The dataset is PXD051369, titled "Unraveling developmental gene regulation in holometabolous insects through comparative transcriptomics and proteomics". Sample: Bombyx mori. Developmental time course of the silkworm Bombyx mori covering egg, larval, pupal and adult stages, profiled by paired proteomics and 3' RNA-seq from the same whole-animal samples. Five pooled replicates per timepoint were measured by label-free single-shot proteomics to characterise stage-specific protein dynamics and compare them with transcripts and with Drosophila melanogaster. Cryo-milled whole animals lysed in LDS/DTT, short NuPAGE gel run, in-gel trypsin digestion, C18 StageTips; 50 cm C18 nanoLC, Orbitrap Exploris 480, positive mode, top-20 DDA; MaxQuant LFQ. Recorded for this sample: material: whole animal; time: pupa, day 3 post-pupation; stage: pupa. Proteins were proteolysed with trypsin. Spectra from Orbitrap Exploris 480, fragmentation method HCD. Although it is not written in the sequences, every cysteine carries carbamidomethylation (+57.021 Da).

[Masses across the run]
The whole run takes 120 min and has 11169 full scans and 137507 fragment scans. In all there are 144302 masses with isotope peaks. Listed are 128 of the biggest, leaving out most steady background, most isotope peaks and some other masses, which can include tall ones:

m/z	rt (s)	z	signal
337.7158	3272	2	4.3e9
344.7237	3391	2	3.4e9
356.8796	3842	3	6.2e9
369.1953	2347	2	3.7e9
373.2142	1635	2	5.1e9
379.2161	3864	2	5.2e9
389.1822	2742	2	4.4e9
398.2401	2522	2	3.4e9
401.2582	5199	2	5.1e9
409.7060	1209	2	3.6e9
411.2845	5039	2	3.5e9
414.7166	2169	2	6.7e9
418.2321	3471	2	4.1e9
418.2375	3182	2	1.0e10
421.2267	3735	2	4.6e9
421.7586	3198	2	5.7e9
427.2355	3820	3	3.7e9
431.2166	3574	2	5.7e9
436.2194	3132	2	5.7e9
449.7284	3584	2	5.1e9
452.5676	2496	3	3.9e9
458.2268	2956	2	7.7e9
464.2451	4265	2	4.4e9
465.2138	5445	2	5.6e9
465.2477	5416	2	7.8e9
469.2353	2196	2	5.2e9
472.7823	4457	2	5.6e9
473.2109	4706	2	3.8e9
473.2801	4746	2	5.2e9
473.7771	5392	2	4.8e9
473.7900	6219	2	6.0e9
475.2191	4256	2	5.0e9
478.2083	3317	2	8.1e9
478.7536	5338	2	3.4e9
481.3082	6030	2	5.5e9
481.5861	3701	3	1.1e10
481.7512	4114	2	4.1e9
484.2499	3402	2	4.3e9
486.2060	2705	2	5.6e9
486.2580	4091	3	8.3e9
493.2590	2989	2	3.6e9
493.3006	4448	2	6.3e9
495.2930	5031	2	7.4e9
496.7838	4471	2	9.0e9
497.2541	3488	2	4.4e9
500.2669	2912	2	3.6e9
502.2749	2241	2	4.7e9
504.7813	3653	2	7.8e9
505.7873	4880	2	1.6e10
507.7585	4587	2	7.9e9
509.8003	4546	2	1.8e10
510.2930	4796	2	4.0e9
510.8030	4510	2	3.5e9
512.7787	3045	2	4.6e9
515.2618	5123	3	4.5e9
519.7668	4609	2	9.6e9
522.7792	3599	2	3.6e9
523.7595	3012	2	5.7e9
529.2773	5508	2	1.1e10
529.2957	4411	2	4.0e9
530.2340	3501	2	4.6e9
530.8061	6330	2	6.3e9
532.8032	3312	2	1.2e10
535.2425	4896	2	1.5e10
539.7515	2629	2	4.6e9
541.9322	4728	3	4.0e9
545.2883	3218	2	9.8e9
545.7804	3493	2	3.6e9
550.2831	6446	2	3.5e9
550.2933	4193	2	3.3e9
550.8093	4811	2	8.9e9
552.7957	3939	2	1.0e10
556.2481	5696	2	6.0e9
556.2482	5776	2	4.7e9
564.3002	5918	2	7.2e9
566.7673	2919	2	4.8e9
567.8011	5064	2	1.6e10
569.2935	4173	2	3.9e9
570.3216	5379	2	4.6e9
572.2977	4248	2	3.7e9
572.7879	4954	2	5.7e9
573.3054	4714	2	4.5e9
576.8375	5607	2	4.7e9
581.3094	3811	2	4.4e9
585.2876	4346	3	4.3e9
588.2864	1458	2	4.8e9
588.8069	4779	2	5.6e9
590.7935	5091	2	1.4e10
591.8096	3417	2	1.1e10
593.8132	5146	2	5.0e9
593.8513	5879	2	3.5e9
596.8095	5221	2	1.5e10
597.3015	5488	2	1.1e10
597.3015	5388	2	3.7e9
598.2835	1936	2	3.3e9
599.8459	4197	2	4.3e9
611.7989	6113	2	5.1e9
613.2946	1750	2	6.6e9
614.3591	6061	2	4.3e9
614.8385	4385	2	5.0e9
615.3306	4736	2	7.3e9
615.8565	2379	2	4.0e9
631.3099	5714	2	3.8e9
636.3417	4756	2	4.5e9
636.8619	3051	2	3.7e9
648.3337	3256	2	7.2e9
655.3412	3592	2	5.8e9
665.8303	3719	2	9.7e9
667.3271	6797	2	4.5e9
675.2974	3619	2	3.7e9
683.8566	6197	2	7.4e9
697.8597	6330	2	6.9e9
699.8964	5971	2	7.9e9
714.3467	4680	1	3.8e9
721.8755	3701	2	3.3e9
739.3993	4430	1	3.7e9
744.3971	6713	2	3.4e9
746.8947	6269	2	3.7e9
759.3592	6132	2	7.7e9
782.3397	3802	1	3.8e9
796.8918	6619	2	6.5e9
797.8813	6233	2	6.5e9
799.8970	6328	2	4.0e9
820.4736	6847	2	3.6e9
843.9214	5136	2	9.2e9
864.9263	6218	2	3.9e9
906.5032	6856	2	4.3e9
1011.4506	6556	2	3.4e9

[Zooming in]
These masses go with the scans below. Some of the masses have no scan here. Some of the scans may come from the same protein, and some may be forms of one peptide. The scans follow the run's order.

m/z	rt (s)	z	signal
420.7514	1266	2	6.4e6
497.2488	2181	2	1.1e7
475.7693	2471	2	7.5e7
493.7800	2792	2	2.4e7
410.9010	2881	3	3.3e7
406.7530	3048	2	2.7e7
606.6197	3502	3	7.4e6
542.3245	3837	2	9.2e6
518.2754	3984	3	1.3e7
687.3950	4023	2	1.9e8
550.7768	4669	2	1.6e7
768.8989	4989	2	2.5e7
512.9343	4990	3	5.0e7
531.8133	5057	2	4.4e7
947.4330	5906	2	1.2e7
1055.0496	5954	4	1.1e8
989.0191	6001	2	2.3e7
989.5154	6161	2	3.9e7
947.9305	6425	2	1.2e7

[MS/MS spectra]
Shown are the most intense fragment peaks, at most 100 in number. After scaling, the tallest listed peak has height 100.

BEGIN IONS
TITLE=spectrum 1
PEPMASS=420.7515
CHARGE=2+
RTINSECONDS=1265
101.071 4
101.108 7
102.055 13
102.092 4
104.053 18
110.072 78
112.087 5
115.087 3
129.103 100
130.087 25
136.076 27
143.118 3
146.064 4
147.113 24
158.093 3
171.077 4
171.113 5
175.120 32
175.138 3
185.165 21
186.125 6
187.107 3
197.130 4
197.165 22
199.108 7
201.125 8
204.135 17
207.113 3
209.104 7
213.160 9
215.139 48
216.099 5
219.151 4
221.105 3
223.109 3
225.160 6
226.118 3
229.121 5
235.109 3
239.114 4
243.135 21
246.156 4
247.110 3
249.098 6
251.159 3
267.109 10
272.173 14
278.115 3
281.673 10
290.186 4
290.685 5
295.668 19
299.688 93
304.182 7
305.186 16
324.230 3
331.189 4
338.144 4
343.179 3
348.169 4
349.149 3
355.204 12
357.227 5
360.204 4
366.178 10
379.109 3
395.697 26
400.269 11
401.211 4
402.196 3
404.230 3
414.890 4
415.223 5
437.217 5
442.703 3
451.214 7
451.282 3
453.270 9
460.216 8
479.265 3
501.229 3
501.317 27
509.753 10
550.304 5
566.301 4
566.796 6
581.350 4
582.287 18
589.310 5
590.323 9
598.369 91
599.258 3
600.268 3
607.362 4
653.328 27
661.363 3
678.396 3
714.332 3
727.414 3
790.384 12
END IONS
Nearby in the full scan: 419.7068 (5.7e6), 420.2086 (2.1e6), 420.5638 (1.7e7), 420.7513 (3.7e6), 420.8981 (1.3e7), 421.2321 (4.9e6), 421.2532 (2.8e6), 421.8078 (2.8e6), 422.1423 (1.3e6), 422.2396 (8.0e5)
Fragment ions: 175.120 is y1 +R, 272.173 is y2 +P, 400.269 is y3 +K, 501.317 is y4 +T, 251.159 is y4++, 598.369 is y5 +P, 299.688 is y5++, 727.414 is y6 +E, 243.135 is b2 +LE, 158.093 is y1-NH3, 290.685 is y5-H2O++, 355.204 is y6-H2O++, 215.139 is a2, 101.108 is imm. K, 102.055 is imm. E, 112.087 is imm. R-NH3
Best candidate: LEPTKPR (99%)
Protein: Strictosidine synthase conserved region domain-containing protein (A0A8R2APC6)
Likely co-fragmented peptide: KIVEHAYNTGK, charge 3, m/z 420.56; its peaks: 147.113 is y1, 204.135 is y2, 582.287 is y5, 607.362 is b5, 653.328 is y6, 678.396 is b6, 790.384 is y7

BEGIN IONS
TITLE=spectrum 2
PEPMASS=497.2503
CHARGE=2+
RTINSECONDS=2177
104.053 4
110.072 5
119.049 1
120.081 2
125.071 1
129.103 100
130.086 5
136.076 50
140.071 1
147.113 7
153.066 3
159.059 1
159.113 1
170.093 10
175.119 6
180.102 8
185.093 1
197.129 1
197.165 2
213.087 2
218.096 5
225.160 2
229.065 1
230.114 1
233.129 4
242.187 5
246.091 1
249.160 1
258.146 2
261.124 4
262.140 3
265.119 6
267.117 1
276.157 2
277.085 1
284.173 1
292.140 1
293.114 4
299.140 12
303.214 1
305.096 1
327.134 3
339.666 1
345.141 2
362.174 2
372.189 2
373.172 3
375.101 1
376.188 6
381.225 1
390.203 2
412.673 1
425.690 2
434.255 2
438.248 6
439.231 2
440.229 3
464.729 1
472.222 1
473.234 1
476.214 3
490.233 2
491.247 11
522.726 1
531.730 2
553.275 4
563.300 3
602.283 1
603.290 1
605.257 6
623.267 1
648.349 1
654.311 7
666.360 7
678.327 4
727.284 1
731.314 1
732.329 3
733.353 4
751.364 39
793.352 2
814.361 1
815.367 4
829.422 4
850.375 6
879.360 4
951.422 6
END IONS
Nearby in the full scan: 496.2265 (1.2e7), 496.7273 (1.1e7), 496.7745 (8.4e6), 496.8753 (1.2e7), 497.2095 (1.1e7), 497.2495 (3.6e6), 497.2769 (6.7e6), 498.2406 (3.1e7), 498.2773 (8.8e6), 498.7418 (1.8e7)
Fragment ions: 147.113 is y1 +K, 284.173 is y2 +H, 381.225 is y3 +P, 438.248 is y4 +G, 553.275 is y5 +D, 666.360 is y6 +I, 829.422 is y7 +Y, 327.134 is b2 +YY, 129.103 is y1-H2O, 130.086 is y1-NH3, 648.349 is y6-H2O, 299.140 is a2, 292.140 is int(GPH), 110.072 is imm. H, 136.076 is imm. Y
Best candidate: YYIDGPHK as its M+1 isotope (98%)
Protein: Strictosidine synthase conserved region domain-containing protein (A0A8R2APC6)

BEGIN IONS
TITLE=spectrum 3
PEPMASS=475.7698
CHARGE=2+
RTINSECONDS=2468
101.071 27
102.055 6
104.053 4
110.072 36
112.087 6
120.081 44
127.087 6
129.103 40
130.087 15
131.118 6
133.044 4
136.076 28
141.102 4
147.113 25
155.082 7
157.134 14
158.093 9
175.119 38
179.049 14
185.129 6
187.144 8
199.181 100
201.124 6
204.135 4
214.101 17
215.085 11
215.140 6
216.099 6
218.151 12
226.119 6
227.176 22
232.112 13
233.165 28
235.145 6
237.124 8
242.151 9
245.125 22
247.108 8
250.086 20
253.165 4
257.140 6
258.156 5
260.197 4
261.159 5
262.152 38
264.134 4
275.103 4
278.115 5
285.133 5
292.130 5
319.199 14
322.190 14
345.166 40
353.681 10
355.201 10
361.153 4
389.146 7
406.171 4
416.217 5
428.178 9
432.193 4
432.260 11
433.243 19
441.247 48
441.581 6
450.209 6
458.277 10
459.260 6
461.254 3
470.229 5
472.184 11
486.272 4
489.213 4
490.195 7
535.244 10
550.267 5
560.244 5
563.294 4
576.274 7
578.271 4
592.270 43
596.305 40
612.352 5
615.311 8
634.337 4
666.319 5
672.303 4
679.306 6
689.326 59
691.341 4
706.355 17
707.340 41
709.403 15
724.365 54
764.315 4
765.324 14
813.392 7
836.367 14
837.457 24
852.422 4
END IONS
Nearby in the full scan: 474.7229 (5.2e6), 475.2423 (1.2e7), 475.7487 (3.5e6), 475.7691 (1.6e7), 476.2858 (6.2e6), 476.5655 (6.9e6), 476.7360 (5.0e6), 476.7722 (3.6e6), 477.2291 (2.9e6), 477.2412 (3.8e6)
Fragment ions: 147.113 is y1 +K, 218.151 is y2 +A, 319.199 is y3 +T, 433.243 is y4 +N, 596.305 is y5 +Y, 724.365 is y6 +Q, 837.457 is y7 +L, 227.176 is b2 +LL, 129.103 is y1-H2O, 130.087 is y1-NH3, 201.124 is y2-NH3, 416.217 is y4-NH3, 706.355 is y6-H2O, 707.340 is y6-NH3, 353.681 is y6-H2O++, 615.311 is b5-NH3, 199.181 is a2, 406.171 is int(QYN), 101.071 is imm. Q, 136.076 is imm. Y
Best candidate: LLQYNTAK (99%)
Protein: Strictosidine synthase conserved region domain-containing protein (A0A8R2APC6)

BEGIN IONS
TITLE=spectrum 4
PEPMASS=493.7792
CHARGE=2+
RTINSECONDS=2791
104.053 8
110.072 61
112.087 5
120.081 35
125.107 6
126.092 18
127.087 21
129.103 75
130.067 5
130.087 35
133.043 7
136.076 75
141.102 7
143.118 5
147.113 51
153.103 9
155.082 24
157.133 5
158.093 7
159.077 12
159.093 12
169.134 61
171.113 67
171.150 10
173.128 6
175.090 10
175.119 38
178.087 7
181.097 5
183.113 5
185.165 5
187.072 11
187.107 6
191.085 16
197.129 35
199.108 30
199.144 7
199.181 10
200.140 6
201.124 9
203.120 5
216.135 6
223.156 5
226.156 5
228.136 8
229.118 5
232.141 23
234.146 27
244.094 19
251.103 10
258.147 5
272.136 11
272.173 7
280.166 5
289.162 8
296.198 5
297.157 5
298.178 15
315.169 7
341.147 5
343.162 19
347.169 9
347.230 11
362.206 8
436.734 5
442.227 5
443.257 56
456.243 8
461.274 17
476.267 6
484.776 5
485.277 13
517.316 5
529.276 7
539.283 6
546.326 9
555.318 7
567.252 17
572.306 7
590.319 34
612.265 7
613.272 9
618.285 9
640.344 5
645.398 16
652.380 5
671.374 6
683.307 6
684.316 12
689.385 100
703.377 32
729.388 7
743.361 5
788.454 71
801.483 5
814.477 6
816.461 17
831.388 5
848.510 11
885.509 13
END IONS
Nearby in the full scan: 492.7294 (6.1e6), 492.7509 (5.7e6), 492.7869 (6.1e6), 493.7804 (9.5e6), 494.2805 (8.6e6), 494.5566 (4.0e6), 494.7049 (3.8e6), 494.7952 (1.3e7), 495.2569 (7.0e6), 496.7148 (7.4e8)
Fragment ions: 147.113 is y1 +K, 234.146 is y2 +S, 347.230 is y3 +L, 461.274 is y4 +N, 590.319 is y5 +E, 689.385 is y6 +V, 788.454 is y7 +V, 885.509 is y8 +P, 443.257 is y8++, 199.108 is b2 +TP, 298.178 is b3 +V, 129.103 is y1-H2O, 130.087 is y1-NH3, 216.135 is y2-H2O, 572.306 is y5-H2O, 671.374 is y6-H2O, 181.097 is b2-H2O, 280.166 is b3-H2O, 171.113 is a2, 484.776 is parent-H2O++, 296.198 is int(PVV), 297.157 is int(NLS-H2O), 315.169 is int(NLS), 343.162 is int(VEN), 539.283 is int(PVVEN)
Best candidate: TPVVENLSK (99%)
Protein: RRM domain-containing protein (101746268, A0A8R2AXT0)

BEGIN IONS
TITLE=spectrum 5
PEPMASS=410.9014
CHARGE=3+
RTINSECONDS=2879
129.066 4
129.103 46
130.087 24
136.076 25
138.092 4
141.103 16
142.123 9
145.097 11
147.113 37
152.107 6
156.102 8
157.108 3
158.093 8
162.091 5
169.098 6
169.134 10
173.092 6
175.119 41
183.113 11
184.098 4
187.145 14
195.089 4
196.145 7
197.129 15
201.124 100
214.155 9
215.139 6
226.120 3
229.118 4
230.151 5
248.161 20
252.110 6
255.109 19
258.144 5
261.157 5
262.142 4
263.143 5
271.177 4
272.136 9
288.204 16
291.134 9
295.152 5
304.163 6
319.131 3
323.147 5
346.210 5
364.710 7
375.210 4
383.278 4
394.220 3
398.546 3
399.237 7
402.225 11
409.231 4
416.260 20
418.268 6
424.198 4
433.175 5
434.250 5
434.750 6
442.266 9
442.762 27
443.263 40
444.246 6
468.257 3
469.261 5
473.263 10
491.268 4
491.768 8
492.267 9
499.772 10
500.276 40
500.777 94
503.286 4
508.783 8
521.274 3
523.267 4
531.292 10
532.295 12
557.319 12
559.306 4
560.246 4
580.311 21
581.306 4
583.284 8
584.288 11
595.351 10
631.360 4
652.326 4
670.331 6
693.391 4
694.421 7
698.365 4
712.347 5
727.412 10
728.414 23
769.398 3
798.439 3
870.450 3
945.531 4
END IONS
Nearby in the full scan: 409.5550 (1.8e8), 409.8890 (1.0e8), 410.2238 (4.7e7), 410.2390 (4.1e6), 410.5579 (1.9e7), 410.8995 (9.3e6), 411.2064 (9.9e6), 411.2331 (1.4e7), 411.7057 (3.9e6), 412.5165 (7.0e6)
Fragment ions: 147.113 is y1 +K, 248.161 is y2 +T, 595.351 is y5 +TFV, 694.421 is y6 +V, 945.531 is y9 +GGH, 473.263 is y9++, 508.783 is y10++ +A, 559.306 is y11++ +T, 215.139 is b2 +LT, 492.267 is b10++, 129.103 is y1-H2O, 130.087 is y1-NH3, 230.151 is y2-H2O, 499.772 is y10-H2O++, 500.276 is y10-NH3++, 197.129 is b2-H2O, 187.145 is a2
Best candidate: LTAGGHVTFVTK (99%)
Protein: Strictosidine synthase conserved region domain-containing protein (A0A8R2APC6)

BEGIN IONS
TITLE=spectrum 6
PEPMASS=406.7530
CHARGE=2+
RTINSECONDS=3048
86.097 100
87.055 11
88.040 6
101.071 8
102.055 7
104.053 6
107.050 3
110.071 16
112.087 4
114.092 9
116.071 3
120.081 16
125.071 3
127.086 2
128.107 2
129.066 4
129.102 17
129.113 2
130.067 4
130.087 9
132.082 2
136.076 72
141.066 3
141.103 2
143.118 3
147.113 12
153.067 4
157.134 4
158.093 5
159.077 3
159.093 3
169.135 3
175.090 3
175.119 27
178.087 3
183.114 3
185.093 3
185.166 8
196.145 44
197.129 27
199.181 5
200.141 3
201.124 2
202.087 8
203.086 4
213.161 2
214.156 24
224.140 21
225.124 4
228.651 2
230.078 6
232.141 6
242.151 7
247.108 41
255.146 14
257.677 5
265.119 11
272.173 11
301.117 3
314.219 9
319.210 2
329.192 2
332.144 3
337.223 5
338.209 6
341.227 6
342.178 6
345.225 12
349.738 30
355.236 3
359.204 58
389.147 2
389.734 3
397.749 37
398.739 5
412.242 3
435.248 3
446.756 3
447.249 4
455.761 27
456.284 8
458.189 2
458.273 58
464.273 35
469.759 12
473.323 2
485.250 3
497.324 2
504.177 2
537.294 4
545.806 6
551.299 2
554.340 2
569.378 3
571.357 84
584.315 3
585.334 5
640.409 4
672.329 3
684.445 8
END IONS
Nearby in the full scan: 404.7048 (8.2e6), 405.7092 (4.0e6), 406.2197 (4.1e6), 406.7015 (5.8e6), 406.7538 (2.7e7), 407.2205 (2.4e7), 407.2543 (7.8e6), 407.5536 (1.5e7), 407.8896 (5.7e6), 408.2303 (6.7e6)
Fragment ions: 175.119 is y1 +R, 272.173 is y2 +P, 359.204 is y3 +S, 458.273 is y4 +V, 571.357 is y5 +L, 684.445 is y6 +L, 242.151 is b2 +QL, 355.236 is b3 +L, 158.093 is y1-NH3, 255.146 is y2-NH3, 342.178 is y3-NH3, 224.140 is b2-H2O, 225.124 is b2-NH3, 337.223 is b3-H2O, 338.209 is b3-NH3, 101.071 is a1, 214.156 is a2, 397.749 is parent-H2O++, 185.093 is int(SP), 185.166 is int(LV-CO), 213.161 is int(LV), 86.097 is imm. L/I, 112.087 is imm. R-NH3, 129.113 is imm. R
Best candidate: QLLVSPR (99%)
Protein: Strictosidine synthase conserved region domain-containing protein (A0A8R2APC6)

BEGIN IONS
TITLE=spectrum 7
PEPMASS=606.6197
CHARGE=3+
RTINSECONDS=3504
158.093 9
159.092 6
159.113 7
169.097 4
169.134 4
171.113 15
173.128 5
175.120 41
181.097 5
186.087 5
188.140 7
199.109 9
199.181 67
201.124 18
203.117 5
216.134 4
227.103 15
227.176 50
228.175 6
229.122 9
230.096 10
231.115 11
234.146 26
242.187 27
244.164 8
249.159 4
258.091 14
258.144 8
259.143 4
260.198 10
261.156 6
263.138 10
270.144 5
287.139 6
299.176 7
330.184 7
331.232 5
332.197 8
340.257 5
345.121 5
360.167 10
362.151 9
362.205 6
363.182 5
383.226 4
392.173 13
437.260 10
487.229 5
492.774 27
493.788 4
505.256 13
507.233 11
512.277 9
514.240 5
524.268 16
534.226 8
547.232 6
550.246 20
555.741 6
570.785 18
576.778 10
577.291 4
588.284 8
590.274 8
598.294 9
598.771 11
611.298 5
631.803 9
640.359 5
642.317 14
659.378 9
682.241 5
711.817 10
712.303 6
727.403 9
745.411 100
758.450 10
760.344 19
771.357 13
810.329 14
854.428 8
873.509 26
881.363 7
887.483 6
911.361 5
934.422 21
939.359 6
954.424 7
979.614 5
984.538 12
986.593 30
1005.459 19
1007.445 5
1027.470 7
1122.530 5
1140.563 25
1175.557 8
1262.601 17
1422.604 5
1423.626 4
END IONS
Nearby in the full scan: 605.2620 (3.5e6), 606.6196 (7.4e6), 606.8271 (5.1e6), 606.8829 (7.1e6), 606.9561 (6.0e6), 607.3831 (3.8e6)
Fragment ions: 175.120 is y1 +R, 392.173 is y3 +CG, 505.256 is y4 +I, 642.317 is y5 +H, 771.357 is y6 +E, 934.422 is y7 +Y, 1005.459 is y8 +A, 1175.557 is y10 +GL, 588.284 is y10++, 1262.601 is y11 +S, 631.803 is y11++, 711.817 is y12++ +C, 760.344 is y13++ +P, 507.233 is y13+++, 171.113 is b2 +IG, 299.176 is b3 +Q, 158.093 is y1-NH3, 258.144 is int(SGL), 345.121 is int(PCS)
Best candidate: IGQPCSGLAYEHICGR (99%)
Protein: Strictosidine synthase conserved region domain-containing protein (A0A8R2APC6)

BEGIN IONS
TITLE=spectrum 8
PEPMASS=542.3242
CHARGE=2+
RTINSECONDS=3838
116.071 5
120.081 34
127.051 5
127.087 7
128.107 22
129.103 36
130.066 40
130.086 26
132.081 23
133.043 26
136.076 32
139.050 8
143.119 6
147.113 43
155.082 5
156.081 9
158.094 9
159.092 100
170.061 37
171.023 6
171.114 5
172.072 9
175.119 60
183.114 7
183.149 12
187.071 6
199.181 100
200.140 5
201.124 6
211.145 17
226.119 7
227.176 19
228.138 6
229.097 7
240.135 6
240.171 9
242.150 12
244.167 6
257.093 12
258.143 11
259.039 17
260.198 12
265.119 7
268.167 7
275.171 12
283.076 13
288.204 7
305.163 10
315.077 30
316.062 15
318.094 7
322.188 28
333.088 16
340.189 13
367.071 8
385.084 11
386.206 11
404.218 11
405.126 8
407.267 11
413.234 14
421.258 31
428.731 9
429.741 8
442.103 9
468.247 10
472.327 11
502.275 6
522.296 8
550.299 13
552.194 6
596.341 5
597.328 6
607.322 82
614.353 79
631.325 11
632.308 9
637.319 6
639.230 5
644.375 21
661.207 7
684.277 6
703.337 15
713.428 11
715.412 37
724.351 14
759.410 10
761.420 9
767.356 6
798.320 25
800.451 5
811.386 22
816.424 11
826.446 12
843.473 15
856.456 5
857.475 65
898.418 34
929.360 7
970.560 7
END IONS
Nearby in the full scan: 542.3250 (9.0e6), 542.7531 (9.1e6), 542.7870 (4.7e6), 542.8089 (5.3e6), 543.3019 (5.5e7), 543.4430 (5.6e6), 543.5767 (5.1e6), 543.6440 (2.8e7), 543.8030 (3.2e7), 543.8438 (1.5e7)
Fragment ions: 147.113 is y1 +K, 275.171 is y2 +Q, 404.218 is y3 +E, 614.353 is y5 +PL, 713.428 is y6 +V, 800.451 is y7 +S, 857.475 is y8 +G, 970.560 is y9 +I, 227.176 is b2 +LI, 129.103 is y1-H2O, 130.086 is y1-NH3, 258.143 is y2-NH3, 386.206 is y3-H2O, 596.341 is y5-H2O, 597.328 is y5-NH3, 199.181 is a2, 340.189 is int(PLE), 468.247 is int(PLEQ)
Best candidate: LIGSVPLEQK (99%)
Protein: RRM domain-containing protein (101746268, A0A8R2AXT0)
Likely co-fragmented peptide: WSSSDDFIK, charge 2, m/z 542.75; its peaks: 260.198 is y2, 407.267 is y3, 522.296 is y4, 637.319 is y5, 724.351 is y6, 811.386 is y7, 898.418 is y8

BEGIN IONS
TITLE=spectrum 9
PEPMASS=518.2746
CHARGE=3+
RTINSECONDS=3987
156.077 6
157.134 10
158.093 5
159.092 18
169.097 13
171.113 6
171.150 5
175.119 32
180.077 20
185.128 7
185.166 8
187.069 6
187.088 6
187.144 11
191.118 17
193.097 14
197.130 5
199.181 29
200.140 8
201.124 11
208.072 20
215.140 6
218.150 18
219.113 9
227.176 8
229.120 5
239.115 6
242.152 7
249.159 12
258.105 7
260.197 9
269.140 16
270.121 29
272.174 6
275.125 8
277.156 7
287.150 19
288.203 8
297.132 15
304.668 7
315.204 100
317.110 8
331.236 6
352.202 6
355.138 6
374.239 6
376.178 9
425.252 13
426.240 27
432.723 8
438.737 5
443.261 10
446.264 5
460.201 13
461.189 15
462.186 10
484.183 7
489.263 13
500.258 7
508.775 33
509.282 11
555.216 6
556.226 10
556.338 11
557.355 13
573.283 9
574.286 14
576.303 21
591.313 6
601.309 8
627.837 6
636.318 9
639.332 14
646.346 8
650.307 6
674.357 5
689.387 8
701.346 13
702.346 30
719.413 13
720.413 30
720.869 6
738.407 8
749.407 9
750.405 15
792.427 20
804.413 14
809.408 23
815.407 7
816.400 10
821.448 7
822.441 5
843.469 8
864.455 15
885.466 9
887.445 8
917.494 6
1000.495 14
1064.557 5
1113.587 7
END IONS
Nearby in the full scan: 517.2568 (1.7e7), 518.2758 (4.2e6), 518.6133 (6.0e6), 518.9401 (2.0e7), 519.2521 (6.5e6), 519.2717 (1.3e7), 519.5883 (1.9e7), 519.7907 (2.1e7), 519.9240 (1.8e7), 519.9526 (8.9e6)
Fragment ions: 260.197 is y2 +IK, 374.239 is y3 +N, 576.303 is y5 +SD, 689.387 is y6 +I, 804.413 is y7 +D, 917.494 is y8 +L, 601.309 is y10++ +HF, 215.140 is b2 +LT, 352.202 is b3 +H, 489.263 is b4 +H, 636.318 is b5 +F, 749.407 is b6 +L, 432.723 is b7++ +D, 1064.557 is b9 +IS, 197.130 is b2-H2O, 187.144 is a2
Best candidate: LTHHFLDISDNIK (90%)
Protein: RRM domain-containing protein (101746268, A0A8R2AXT0)
Likely co-fragmented peptide: IAEQLDFVNHNVR, charge 3, m/z 518.94; its peaks: 175.119 is y1, 185.128 is b2, 639.332 is y5, 738.407 is y6, 885.466 is y7, 1000.495 is y8, 1113.587 is y9

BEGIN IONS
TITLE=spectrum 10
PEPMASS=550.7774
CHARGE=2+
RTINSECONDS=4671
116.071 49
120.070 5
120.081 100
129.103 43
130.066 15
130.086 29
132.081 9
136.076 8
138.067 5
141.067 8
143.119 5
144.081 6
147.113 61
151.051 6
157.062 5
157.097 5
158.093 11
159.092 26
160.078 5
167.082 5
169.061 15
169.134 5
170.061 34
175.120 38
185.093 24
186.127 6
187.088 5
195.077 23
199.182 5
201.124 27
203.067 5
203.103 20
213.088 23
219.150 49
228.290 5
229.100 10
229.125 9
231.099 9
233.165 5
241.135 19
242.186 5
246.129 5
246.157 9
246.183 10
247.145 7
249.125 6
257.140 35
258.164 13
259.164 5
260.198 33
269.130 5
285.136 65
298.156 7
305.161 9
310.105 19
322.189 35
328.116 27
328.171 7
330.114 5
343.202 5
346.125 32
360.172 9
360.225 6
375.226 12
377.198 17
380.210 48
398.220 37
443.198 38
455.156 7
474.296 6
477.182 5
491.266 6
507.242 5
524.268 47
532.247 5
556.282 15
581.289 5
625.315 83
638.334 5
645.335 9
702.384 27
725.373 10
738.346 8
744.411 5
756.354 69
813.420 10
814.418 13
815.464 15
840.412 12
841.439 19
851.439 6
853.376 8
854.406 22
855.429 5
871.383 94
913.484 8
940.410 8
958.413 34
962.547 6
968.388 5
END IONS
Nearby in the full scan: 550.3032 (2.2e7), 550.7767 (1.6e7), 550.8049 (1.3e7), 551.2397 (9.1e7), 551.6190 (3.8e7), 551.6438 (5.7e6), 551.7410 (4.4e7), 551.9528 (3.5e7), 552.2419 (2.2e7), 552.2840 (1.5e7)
Fragment ions: 147.113 is y1 +K, 246.183 is y2 +V, 360.225 is y3 +N, 491.266 is y4 +M, 638.334 is y5 +F, 725.373 is y6 +S, 854.406 is y7 +E, 247.145 is b2 +FV, 129.103 is y1-H2O, 130.086 is y1-NH3, 343.202 is y3-NH3, 219.150 is a2, 120.081 is imm. F
Best candidate: FVESFMNVK (99%)
Protein: RRM domain-containing protein (101746268, A0A8R2AXT0)
Likely co-fragmented peptide: HFIPMVDIK, charge 2, m/z 550.30; its peaks: 260.198 is y2, 285.136 is b2, 375.226 is y3, 398.220 is b3, 474.296 is y4, 702.384 is y6, 840.412 is b7, 962.547 is y8

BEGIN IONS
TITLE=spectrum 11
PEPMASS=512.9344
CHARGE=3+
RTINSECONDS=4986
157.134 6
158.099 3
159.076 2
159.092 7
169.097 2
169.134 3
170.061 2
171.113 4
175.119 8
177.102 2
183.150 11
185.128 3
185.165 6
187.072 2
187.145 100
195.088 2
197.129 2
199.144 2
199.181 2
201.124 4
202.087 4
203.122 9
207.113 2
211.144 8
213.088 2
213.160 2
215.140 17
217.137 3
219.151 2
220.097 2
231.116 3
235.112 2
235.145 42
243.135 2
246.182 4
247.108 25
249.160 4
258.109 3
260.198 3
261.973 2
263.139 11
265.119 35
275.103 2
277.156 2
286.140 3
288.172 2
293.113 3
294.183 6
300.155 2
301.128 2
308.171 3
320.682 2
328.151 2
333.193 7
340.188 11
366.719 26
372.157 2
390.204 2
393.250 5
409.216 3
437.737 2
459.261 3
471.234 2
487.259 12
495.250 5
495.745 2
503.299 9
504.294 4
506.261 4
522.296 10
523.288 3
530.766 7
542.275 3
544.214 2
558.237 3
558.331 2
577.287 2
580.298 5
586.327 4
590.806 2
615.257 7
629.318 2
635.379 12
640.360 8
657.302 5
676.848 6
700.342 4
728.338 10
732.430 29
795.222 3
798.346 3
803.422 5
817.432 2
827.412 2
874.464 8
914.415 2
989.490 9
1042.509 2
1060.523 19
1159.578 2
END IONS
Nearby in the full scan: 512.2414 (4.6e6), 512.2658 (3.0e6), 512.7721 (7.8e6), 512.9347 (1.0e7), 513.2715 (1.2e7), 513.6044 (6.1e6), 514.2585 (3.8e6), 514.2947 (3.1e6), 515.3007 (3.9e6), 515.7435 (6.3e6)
Fragment ions: 333.193 is y2 +WK, 503.299 is y4 +GI, 640.360 is y5 +H, 320.682 is y5++, 803.422 is y6 +Y, 874.464 is y7 +A, 437.737 is y7++, 989.490 is y8 +D, 495.250 is y8++, 1060.523 is y9 +A, 530.766 is y9++, 1159.578 is y10 +V, 580.298 is y10++, 215.140 is b2 +TL, 1042.509 is y9-H2O, 197.129 is b2-H2O, 459.261 is b4-H2O, 187.145 is a2, 258.109 is int(ADA), 286.140 is int(VAD), 308.171 is int(HGI), 471.234 is int(YHGI), 159.092 is imm. W
Best candidate: TLYVADAYHGIWK (99%)
Protein: Strictosidine synthase conserved region domain-containing protein (A0A8R2APC6)

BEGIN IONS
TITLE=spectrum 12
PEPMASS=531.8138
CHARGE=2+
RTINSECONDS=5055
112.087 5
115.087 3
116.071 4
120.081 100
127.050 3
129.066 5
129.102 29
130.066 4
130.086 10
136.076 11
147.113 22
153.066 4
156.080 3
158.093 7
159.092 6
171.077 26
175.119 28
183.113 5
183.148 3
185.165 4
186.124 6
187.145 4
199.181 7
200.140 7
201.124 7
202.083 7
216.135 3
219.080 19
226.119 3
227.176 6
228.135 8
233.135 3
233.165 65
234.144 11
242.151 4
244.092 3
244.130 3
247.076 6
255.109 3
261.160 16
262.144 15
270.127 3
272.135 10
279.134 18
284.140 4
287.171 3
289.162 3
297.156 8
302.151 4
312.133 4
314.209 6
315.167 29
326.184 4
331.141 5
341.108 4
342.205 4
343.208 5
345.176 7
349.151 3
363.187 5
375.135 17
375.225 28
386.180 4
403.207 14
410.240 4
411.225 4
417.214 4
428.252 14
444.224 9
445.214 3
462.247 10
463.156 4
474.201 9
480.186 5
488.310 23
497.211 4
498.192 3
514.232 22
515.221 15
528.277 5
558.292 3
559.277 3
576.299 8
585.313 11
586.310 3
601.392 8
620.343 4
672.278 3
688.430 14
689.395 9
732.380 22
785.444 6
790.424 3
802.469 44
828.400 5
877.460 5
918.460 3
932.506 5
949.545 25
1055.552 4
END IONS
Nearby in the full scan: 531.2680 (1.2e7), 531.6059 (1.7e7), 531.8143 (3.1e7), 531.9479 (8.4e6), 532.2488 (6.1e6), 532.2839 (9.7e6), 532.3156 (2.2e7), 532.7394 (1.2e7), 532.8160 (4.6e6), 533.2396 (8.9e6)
Fragment ions: 147.113 is y1 +K, 262.144 is y2 +D, 375.225 is y3 +L, 488.310 is y4 +I, 601.392 is y5 +I, 688.430 is y6 +S, 802.469 is y7 +N, 949.545 is y8 +F, 261.160 is b2 +IF, 129.102 is y1-H2O, 130.086 is y1-NH3, 244.130 is y2-H2O, 785.444 is y7-NH3, 932.506 is y8-NH3, 444.224 is b4-H2O, 445.214 is b4-NH3, 558.292 is b5-NH3, 233.165 is a2, 297.156 is int(NSI-H2O), 314.209 is int(SII), 315.167 is int(NSI), 331.141 is int(FNS-H2O), 342.205 is int(ILD), 349.151 is int(FNS), 428.252 is int(NSII), 120.081 is imm. F
Best candidate: IFNSIILDK (99%)
Protein: Strictosidine synthase conserved region domain-containing protein (A0A8R2APC6)

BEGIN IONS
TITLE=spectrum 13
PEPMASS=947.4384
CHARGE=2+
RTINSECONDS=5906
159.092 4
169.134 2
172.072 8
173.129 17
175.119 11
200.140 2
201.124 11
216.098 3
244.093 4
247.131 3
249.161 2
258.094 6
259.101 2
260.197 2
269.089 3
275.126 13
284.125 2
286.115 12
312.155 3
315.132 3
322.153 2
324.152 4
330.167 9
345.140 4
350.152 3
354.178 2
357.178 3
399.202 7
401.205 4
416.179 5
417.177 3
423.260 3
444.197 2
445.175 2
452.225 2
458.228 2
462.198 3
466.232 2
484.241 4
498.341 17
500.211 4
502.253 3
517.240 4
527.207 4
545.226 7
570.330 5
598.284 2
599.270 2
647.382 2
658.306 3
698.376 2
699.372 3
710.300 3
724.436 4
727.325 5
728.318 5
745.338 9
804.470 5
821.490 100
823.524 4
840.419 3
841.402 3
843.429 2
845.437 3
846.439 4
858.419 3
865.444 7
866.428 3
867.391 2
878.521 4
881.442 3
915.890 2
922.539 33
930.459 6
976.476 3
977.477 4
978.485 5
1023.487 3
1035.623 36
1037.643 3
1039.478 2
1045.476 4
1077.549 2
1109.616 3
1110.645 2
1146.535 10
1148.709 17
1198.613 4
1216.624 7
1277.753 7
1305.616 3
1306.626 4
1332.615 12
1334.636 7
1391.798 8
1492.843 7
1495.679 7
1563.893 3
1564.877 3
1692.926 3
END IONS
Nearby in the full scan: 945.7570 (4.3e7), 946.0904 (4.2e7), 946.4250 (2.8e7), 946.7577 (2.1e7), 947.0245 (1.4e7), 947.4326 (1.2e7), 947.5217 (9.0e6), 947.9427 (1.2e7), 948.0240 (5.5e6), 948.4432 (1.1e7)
Fragment ions: 260.197 is y2 +LK, 423.260 is y3 +Y, 570.330 is y4 +F, 843.429 is y7 +SAD, 930.459 is y8 +S, 1146.535 is y10 +TD, 1332.615 is y11 +W, 1495.679 is y12 +Y, 172.072 is b2 +NG, 286.115 is b3 +N, 399.202 is b4 +L, 269.089 is b3-NH3, 159.092 is imm. W
Best candidate: NGNLYWTDSSADFYLK (99%)
Protein: Strictosidine synthase conserved region domain-containing protein (A0A8R2APC6)
Likely co-fragmented peptide: QADFVPVDPEDMYVAAK, charge 2, m/z 947.95; its peaks: 315.132 is b3, 462.198 is b4, 1023.487 is y9, 1334.636 is y12

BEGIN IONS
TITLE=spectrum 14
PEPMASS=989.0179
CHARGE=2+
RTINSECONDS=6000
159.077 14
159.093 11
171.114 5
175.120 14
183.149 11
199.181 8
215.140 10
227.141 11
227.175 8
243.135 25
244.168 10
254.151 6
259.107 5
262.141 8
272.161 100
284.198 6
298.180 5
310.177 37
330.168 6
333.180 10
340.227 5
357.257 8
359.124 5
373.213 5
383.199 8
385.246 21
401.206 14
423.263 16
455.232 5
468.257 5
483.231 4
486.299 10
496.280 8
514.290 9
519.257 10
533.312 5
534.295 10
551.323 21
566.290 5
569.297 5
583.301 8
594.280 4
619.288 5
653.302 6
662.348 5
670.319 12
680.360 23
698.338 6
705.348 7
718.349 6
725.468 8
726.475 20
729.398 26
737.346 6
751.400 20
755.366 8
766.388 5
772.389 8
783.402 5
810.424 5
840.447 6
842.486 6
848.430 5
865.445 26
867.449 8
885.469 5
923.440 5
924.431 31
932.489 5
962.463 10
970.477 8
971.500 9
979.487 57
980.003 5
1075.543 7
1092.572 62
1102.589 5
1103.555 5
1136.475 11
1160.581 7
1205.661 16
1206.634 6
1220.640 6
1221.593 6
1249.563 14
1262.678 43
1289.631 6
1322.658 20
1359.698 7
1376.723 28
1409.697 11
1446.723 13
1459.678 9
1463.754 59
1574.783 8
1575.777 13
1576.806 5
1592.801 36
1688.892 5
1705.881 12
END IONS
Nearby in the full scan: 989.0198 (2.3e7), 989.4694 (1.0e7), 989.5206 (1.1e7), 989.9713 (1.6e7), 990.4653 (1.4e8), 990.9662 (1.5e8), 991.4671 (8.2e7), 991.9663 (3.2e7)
Fragment ions: 310.177 is y2 +YK, 423.263 is y3 +L, 551.323 is y4 +Q, 680.360 is y5 +E, 751.400 is y6 +A, 865.445 is y7 +N, 979.487 is y8 +N, 1092.572 is y9 +L, 1205.661 is y10 +L, 1262.678 is y11 +G, 1376.723 is y12 +N, 1463.754 is y13 +S, 1592.801 is y14 +E, 1705.881 is y15 +L, 159.077 is b2 +TG, 272.161 is b3 +I, 385.246 is b4 +L, 514.290 is b5 +E, 772.389 is b8 +SNG, 885.469 is b9 +L, 533.312 is y4-H2O, 534.295 is y4-NH3, 662.348 is y5-H2O, 962.463 is y8-NH3, 1075.543 is y9-NH3, 1359.698 is y12-NH3, 1446.723 is y13-NH3, 1574.783 is y14-H2O, 1575.777 is y14-NH3, 254.151 is b3-H2O, 496.280 is b5-H2O, 698.338 is b7-NH3, 755.366 is b8-NH3, 1409.697 is b14-NH3, 244.168 is a3, 171.114 is int(GI), 199.181 is int(IL-CO), 215.140 is int(LE-CO), 227.175 is int(IL), 243.135 is int(LE), 259.107 is int(SNG), 284.198 is int(GIL), 330.168 is int(LES)
Best candidate: TGILESNGLLNNAEQLYK (99%)
Protein: Strictosidine synthase conserved region domain-containing protein (A0A8R2APC6)
Likely co-fragmented peptide: DEGGPISPMHDIPLWADK, charge 2, m/z 989.47; its peaks: 262.141 is y2, 333.180 is y3, 359.124 is b4, 519.257 is y4, 729.398 is y6, 842.486 is y7, 1136.475 is b11, 1249.563 is b12, 1322.658 is y11

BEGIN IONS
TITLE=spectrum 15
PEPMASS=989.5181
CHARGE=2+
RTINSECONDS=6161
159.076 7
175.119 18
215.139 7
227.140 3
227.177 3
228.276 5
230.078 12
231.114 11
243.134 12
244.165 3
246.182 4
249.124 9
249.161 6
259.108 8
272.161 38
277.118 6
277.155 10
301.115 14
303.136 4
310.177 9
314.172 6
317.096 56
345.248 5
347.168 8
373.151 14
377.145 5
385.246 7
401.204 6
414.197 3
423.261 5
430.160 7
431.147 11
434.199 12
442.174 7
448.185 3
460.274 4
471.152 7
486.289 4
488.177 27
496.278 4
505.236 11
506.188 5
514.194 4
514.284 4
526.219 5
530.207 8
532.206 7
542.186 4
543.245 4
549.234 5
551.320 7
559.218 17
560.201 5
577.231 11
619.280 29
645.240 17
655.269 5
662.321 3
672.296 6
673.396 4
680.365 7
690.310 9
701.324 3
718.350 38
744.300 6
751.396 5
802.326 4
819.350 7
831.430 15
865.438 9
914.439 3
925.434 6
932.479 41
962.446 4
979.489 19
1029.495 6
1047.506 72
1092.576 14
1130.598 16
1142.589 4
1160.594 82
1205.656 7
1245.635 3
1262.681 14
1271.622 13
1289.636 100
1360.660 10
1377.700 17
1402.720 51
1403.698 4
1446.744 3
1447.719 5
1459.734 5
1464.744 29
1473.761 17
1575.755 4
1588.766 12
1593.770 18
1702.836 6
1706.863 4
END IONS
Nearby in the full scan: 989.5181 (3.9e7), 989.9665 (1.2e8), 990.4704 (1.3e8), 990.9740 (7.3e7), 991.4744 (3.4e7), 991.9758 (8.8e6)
Relative to scan 14, the neutral mass is about 1.00 Da heavier. The peaks in common include scan 14's y4, y5, y6, y7, y8, y9, y10 and y11. Shifted by that mass: that scan's y12 to 1377.700, y13 to 1464.744, y14 to 1593.770, y15 to 1706.863.
Fragment ions: 310.177 is y2 +YK, 423.261 is y3 +L, 551.320 is y4 +Q, 680.365 is y5 +E, 751.396 is y6 +A, 865.438 is y7 +N, 979.489 is y8 +N, 1092.576 is y9 +L, 1205.656 is y10 +L, 1262.681 is y11 +G, 1377.700 is y12 +N[+0.9840], 1464.744 is y13 +S, 1593.770 is y14 +E, 1706.863 is y15 +L, 159.076 is b2 +TG, 272.161 is b3 +I, 385.246 is b4 +L, 514.284 is b5 +E, 962.446 is y8-NH3, 1245.635 is y11-NH3, 1360.660 is y12-NH3, 1446.744 is y13-H2O, 1447.719 is y13-NH3, 1575.755 is y14-H2O, 496.278 is b5-H2O, 244.165 is a3
Best candidate: TGILESN[+0.9840]GLLNNAEQLYK (90%)
Protein: Strictosidine synthase conserved region domain-containing protein (A0A8R2APC6)

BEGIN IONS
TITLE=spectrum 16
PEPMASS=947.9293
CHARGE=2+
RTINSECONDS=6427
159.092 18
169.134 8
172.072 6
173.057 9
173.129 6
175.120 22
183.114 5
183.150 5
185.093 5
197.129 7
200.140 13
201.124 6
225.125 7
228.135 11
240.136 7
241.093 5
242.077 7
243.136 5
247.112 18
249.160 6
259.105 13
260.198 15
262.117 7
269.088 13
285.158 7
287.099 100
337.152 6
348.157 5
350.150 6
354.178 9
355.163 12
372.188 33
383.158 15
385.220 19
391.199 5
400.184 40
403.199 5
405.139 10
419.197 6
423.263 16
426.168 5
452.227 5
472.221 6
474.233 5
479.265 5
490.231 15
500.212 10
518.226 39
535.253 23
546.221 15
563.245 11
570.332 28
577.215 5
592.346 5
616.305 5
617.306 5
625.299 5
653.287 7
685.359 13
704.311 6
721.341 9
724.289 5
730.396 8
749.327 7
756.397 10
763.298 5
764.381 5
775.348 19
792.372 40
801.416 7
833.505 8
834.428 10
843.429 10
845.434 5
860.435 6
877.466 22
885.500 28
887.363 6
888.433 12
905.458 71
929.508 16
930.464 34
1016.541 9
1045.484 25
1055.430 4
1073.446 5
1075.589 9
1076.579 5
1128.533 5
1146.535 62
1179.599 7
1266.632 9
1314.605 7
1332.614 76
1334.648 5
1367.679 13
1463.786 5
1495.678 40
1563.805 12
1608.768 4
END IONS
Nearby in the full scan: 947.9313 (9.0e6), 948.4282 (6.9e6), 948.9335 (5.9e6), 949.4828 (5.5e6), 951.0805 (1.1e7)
Against scan 13, this peptide measures about 0.98 Da heavier. The peaks in common include scan 13's y2, y3, y4, y7, y8, y10, y11 and y12. Moved by the same mass: that scan's b2 to 173.057, b3 to 287.099, b4 to 400.184.
Fragment ions: 260.198 is y2 +LK, 423.263 is y3 +Y, 570.332 is y4 +F, 685.359 is y5 +D, 756.397 is y6 +A, 843.429 is y7 +S, 930.464 is y8 +S, 1045.484 is y9 +D, 1146.535 is y10 +T, 1332.614 is y11 +W, 1495.678 is y12 +Y, 1608.768 is y13 +L, 173.057 is b2 +N[+0.9840]G, 287.099 is b3 +N, 400.184 is b4 +L, 563.245 is b5 +Y, 749.327 is b6 +W, 1128.533 is y10-H2O, 1314.605 is y11-H2O, 269.088 is b3-H2O, 383.158 is b4-NH3, 546.221 is b5-NH3, 259.105 is a3, 372.188 is a4, 535.253 is a5, 172.072 is int(GN), 200.140 is int(NL-CO), 228.135 is int(NL), 285.158 is int(GNL), 350.150 is int(YW), 391.199 is int(NLY), 426.168 is int(DFY), 159.092 is imm. W
Best candidate: N[+0.9840]GNLYWTDSSADFYLK (65%); else NGN[+0.9840]LYWTDSSADFYLK (30%)
The doubt is over which residue is modified.
Protein: Strictosidine synthase conserved region domain-containing protein (A0A8R2APC6)

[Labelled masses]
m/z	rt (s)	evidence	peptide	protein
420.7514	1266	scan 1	LEPTKPR	Strictosidine synthase conserved region domain-containing protein (A0A8R2APC6)
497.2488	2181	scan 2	YYIDGPHK as its M+1 isotope	Strictosidine synthase conserved region domain-containing protein (A0A8R2APC6)
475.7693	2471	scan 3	LLQYNTAK	Strictosidine synthase conserved region domain-containing protein (A0A8R2APC6)
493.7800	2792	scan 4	TPVVENLSK	RRM domain-containing protein (A0A8R2AXT0)
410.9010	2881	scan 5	LTAGGHVTFVTK	Strictosidine synthase conserved region domain-containing protein (A0A8R2APC6)
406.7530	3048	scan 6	QLLVSPR	Strictosidine synthase conserved region domain-containing protein (A0A8R2APC6)
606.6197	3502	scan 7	IGQPCSGLAYEHICGR	Strictosidine synthase conserved region domain-containing protein (A0A8R2APC6)
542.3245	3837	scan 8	LIGSVPLEQK	RRM domain-containing protein (A0A8R2AXT0)
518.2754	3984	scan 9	LTHHFLDISDNIK	RRM domain-containing protein (A0A8R2AXT0)
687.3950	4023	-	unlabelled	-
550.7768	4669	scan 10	FVESFMNVK	RRM domain-containing protein (A0A8R2AXT0)
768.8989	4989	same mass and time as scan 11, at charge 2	TLYVADAYHGIWK	Strictosidine synthase conserved region domain-containing protein (A0A8R2APC6)
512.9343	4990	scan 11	TLYVADAYHGIWK	Strictosidine synthase conserved region domain-containing protein (A0A8R2APC6)
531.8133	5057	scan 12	IFNSIILDK	Strictosidine synthase conserved region domain-containing protein (A0A8R2APC6)
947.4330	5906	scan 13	NGNLYWTDSSADFYLK	Strictosidine synthase conserved region domain-containing protein (A0A8R2APC6)
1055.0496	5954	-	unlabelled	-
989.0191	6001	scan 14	TGILESNGLLNNAEQLYK	Strictosidine synthase conserved region domain-containing protein (A0A8R2APC6)
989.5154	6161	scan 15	TGILESN[+0.9840]GLLNNAEQLYK	Strictosidine synthase conserved region domain-containing protein (A0A8R2APC6)
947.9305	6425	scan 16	N[+0.9840]GNLYWTDSSADFYLK (site uncertain)	Strictosidine synthase conserved region domain-containing protein (A0A8R2APC6)

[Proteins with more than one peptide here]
- Scans 1, 2, 3, 5, 6, 7, 11, 12, 13, 14, 15 and 16: 10 peptides of Strictosidine synthase conserved region domain-containing protein (A0A8R2APC6). These scans cover residues 43-67, 95-122, 134-146, 155-161, 171-195, 209-216 and 254-261 of its 705 residues.
- Scans 4, 8, 9 and 10: 4 peptides of RRM domain-containing protein (101746268, A0A8R2AXT0). These scans cover residues 359-367, 435-443, 478-490 and 565-574 of its 593 residues.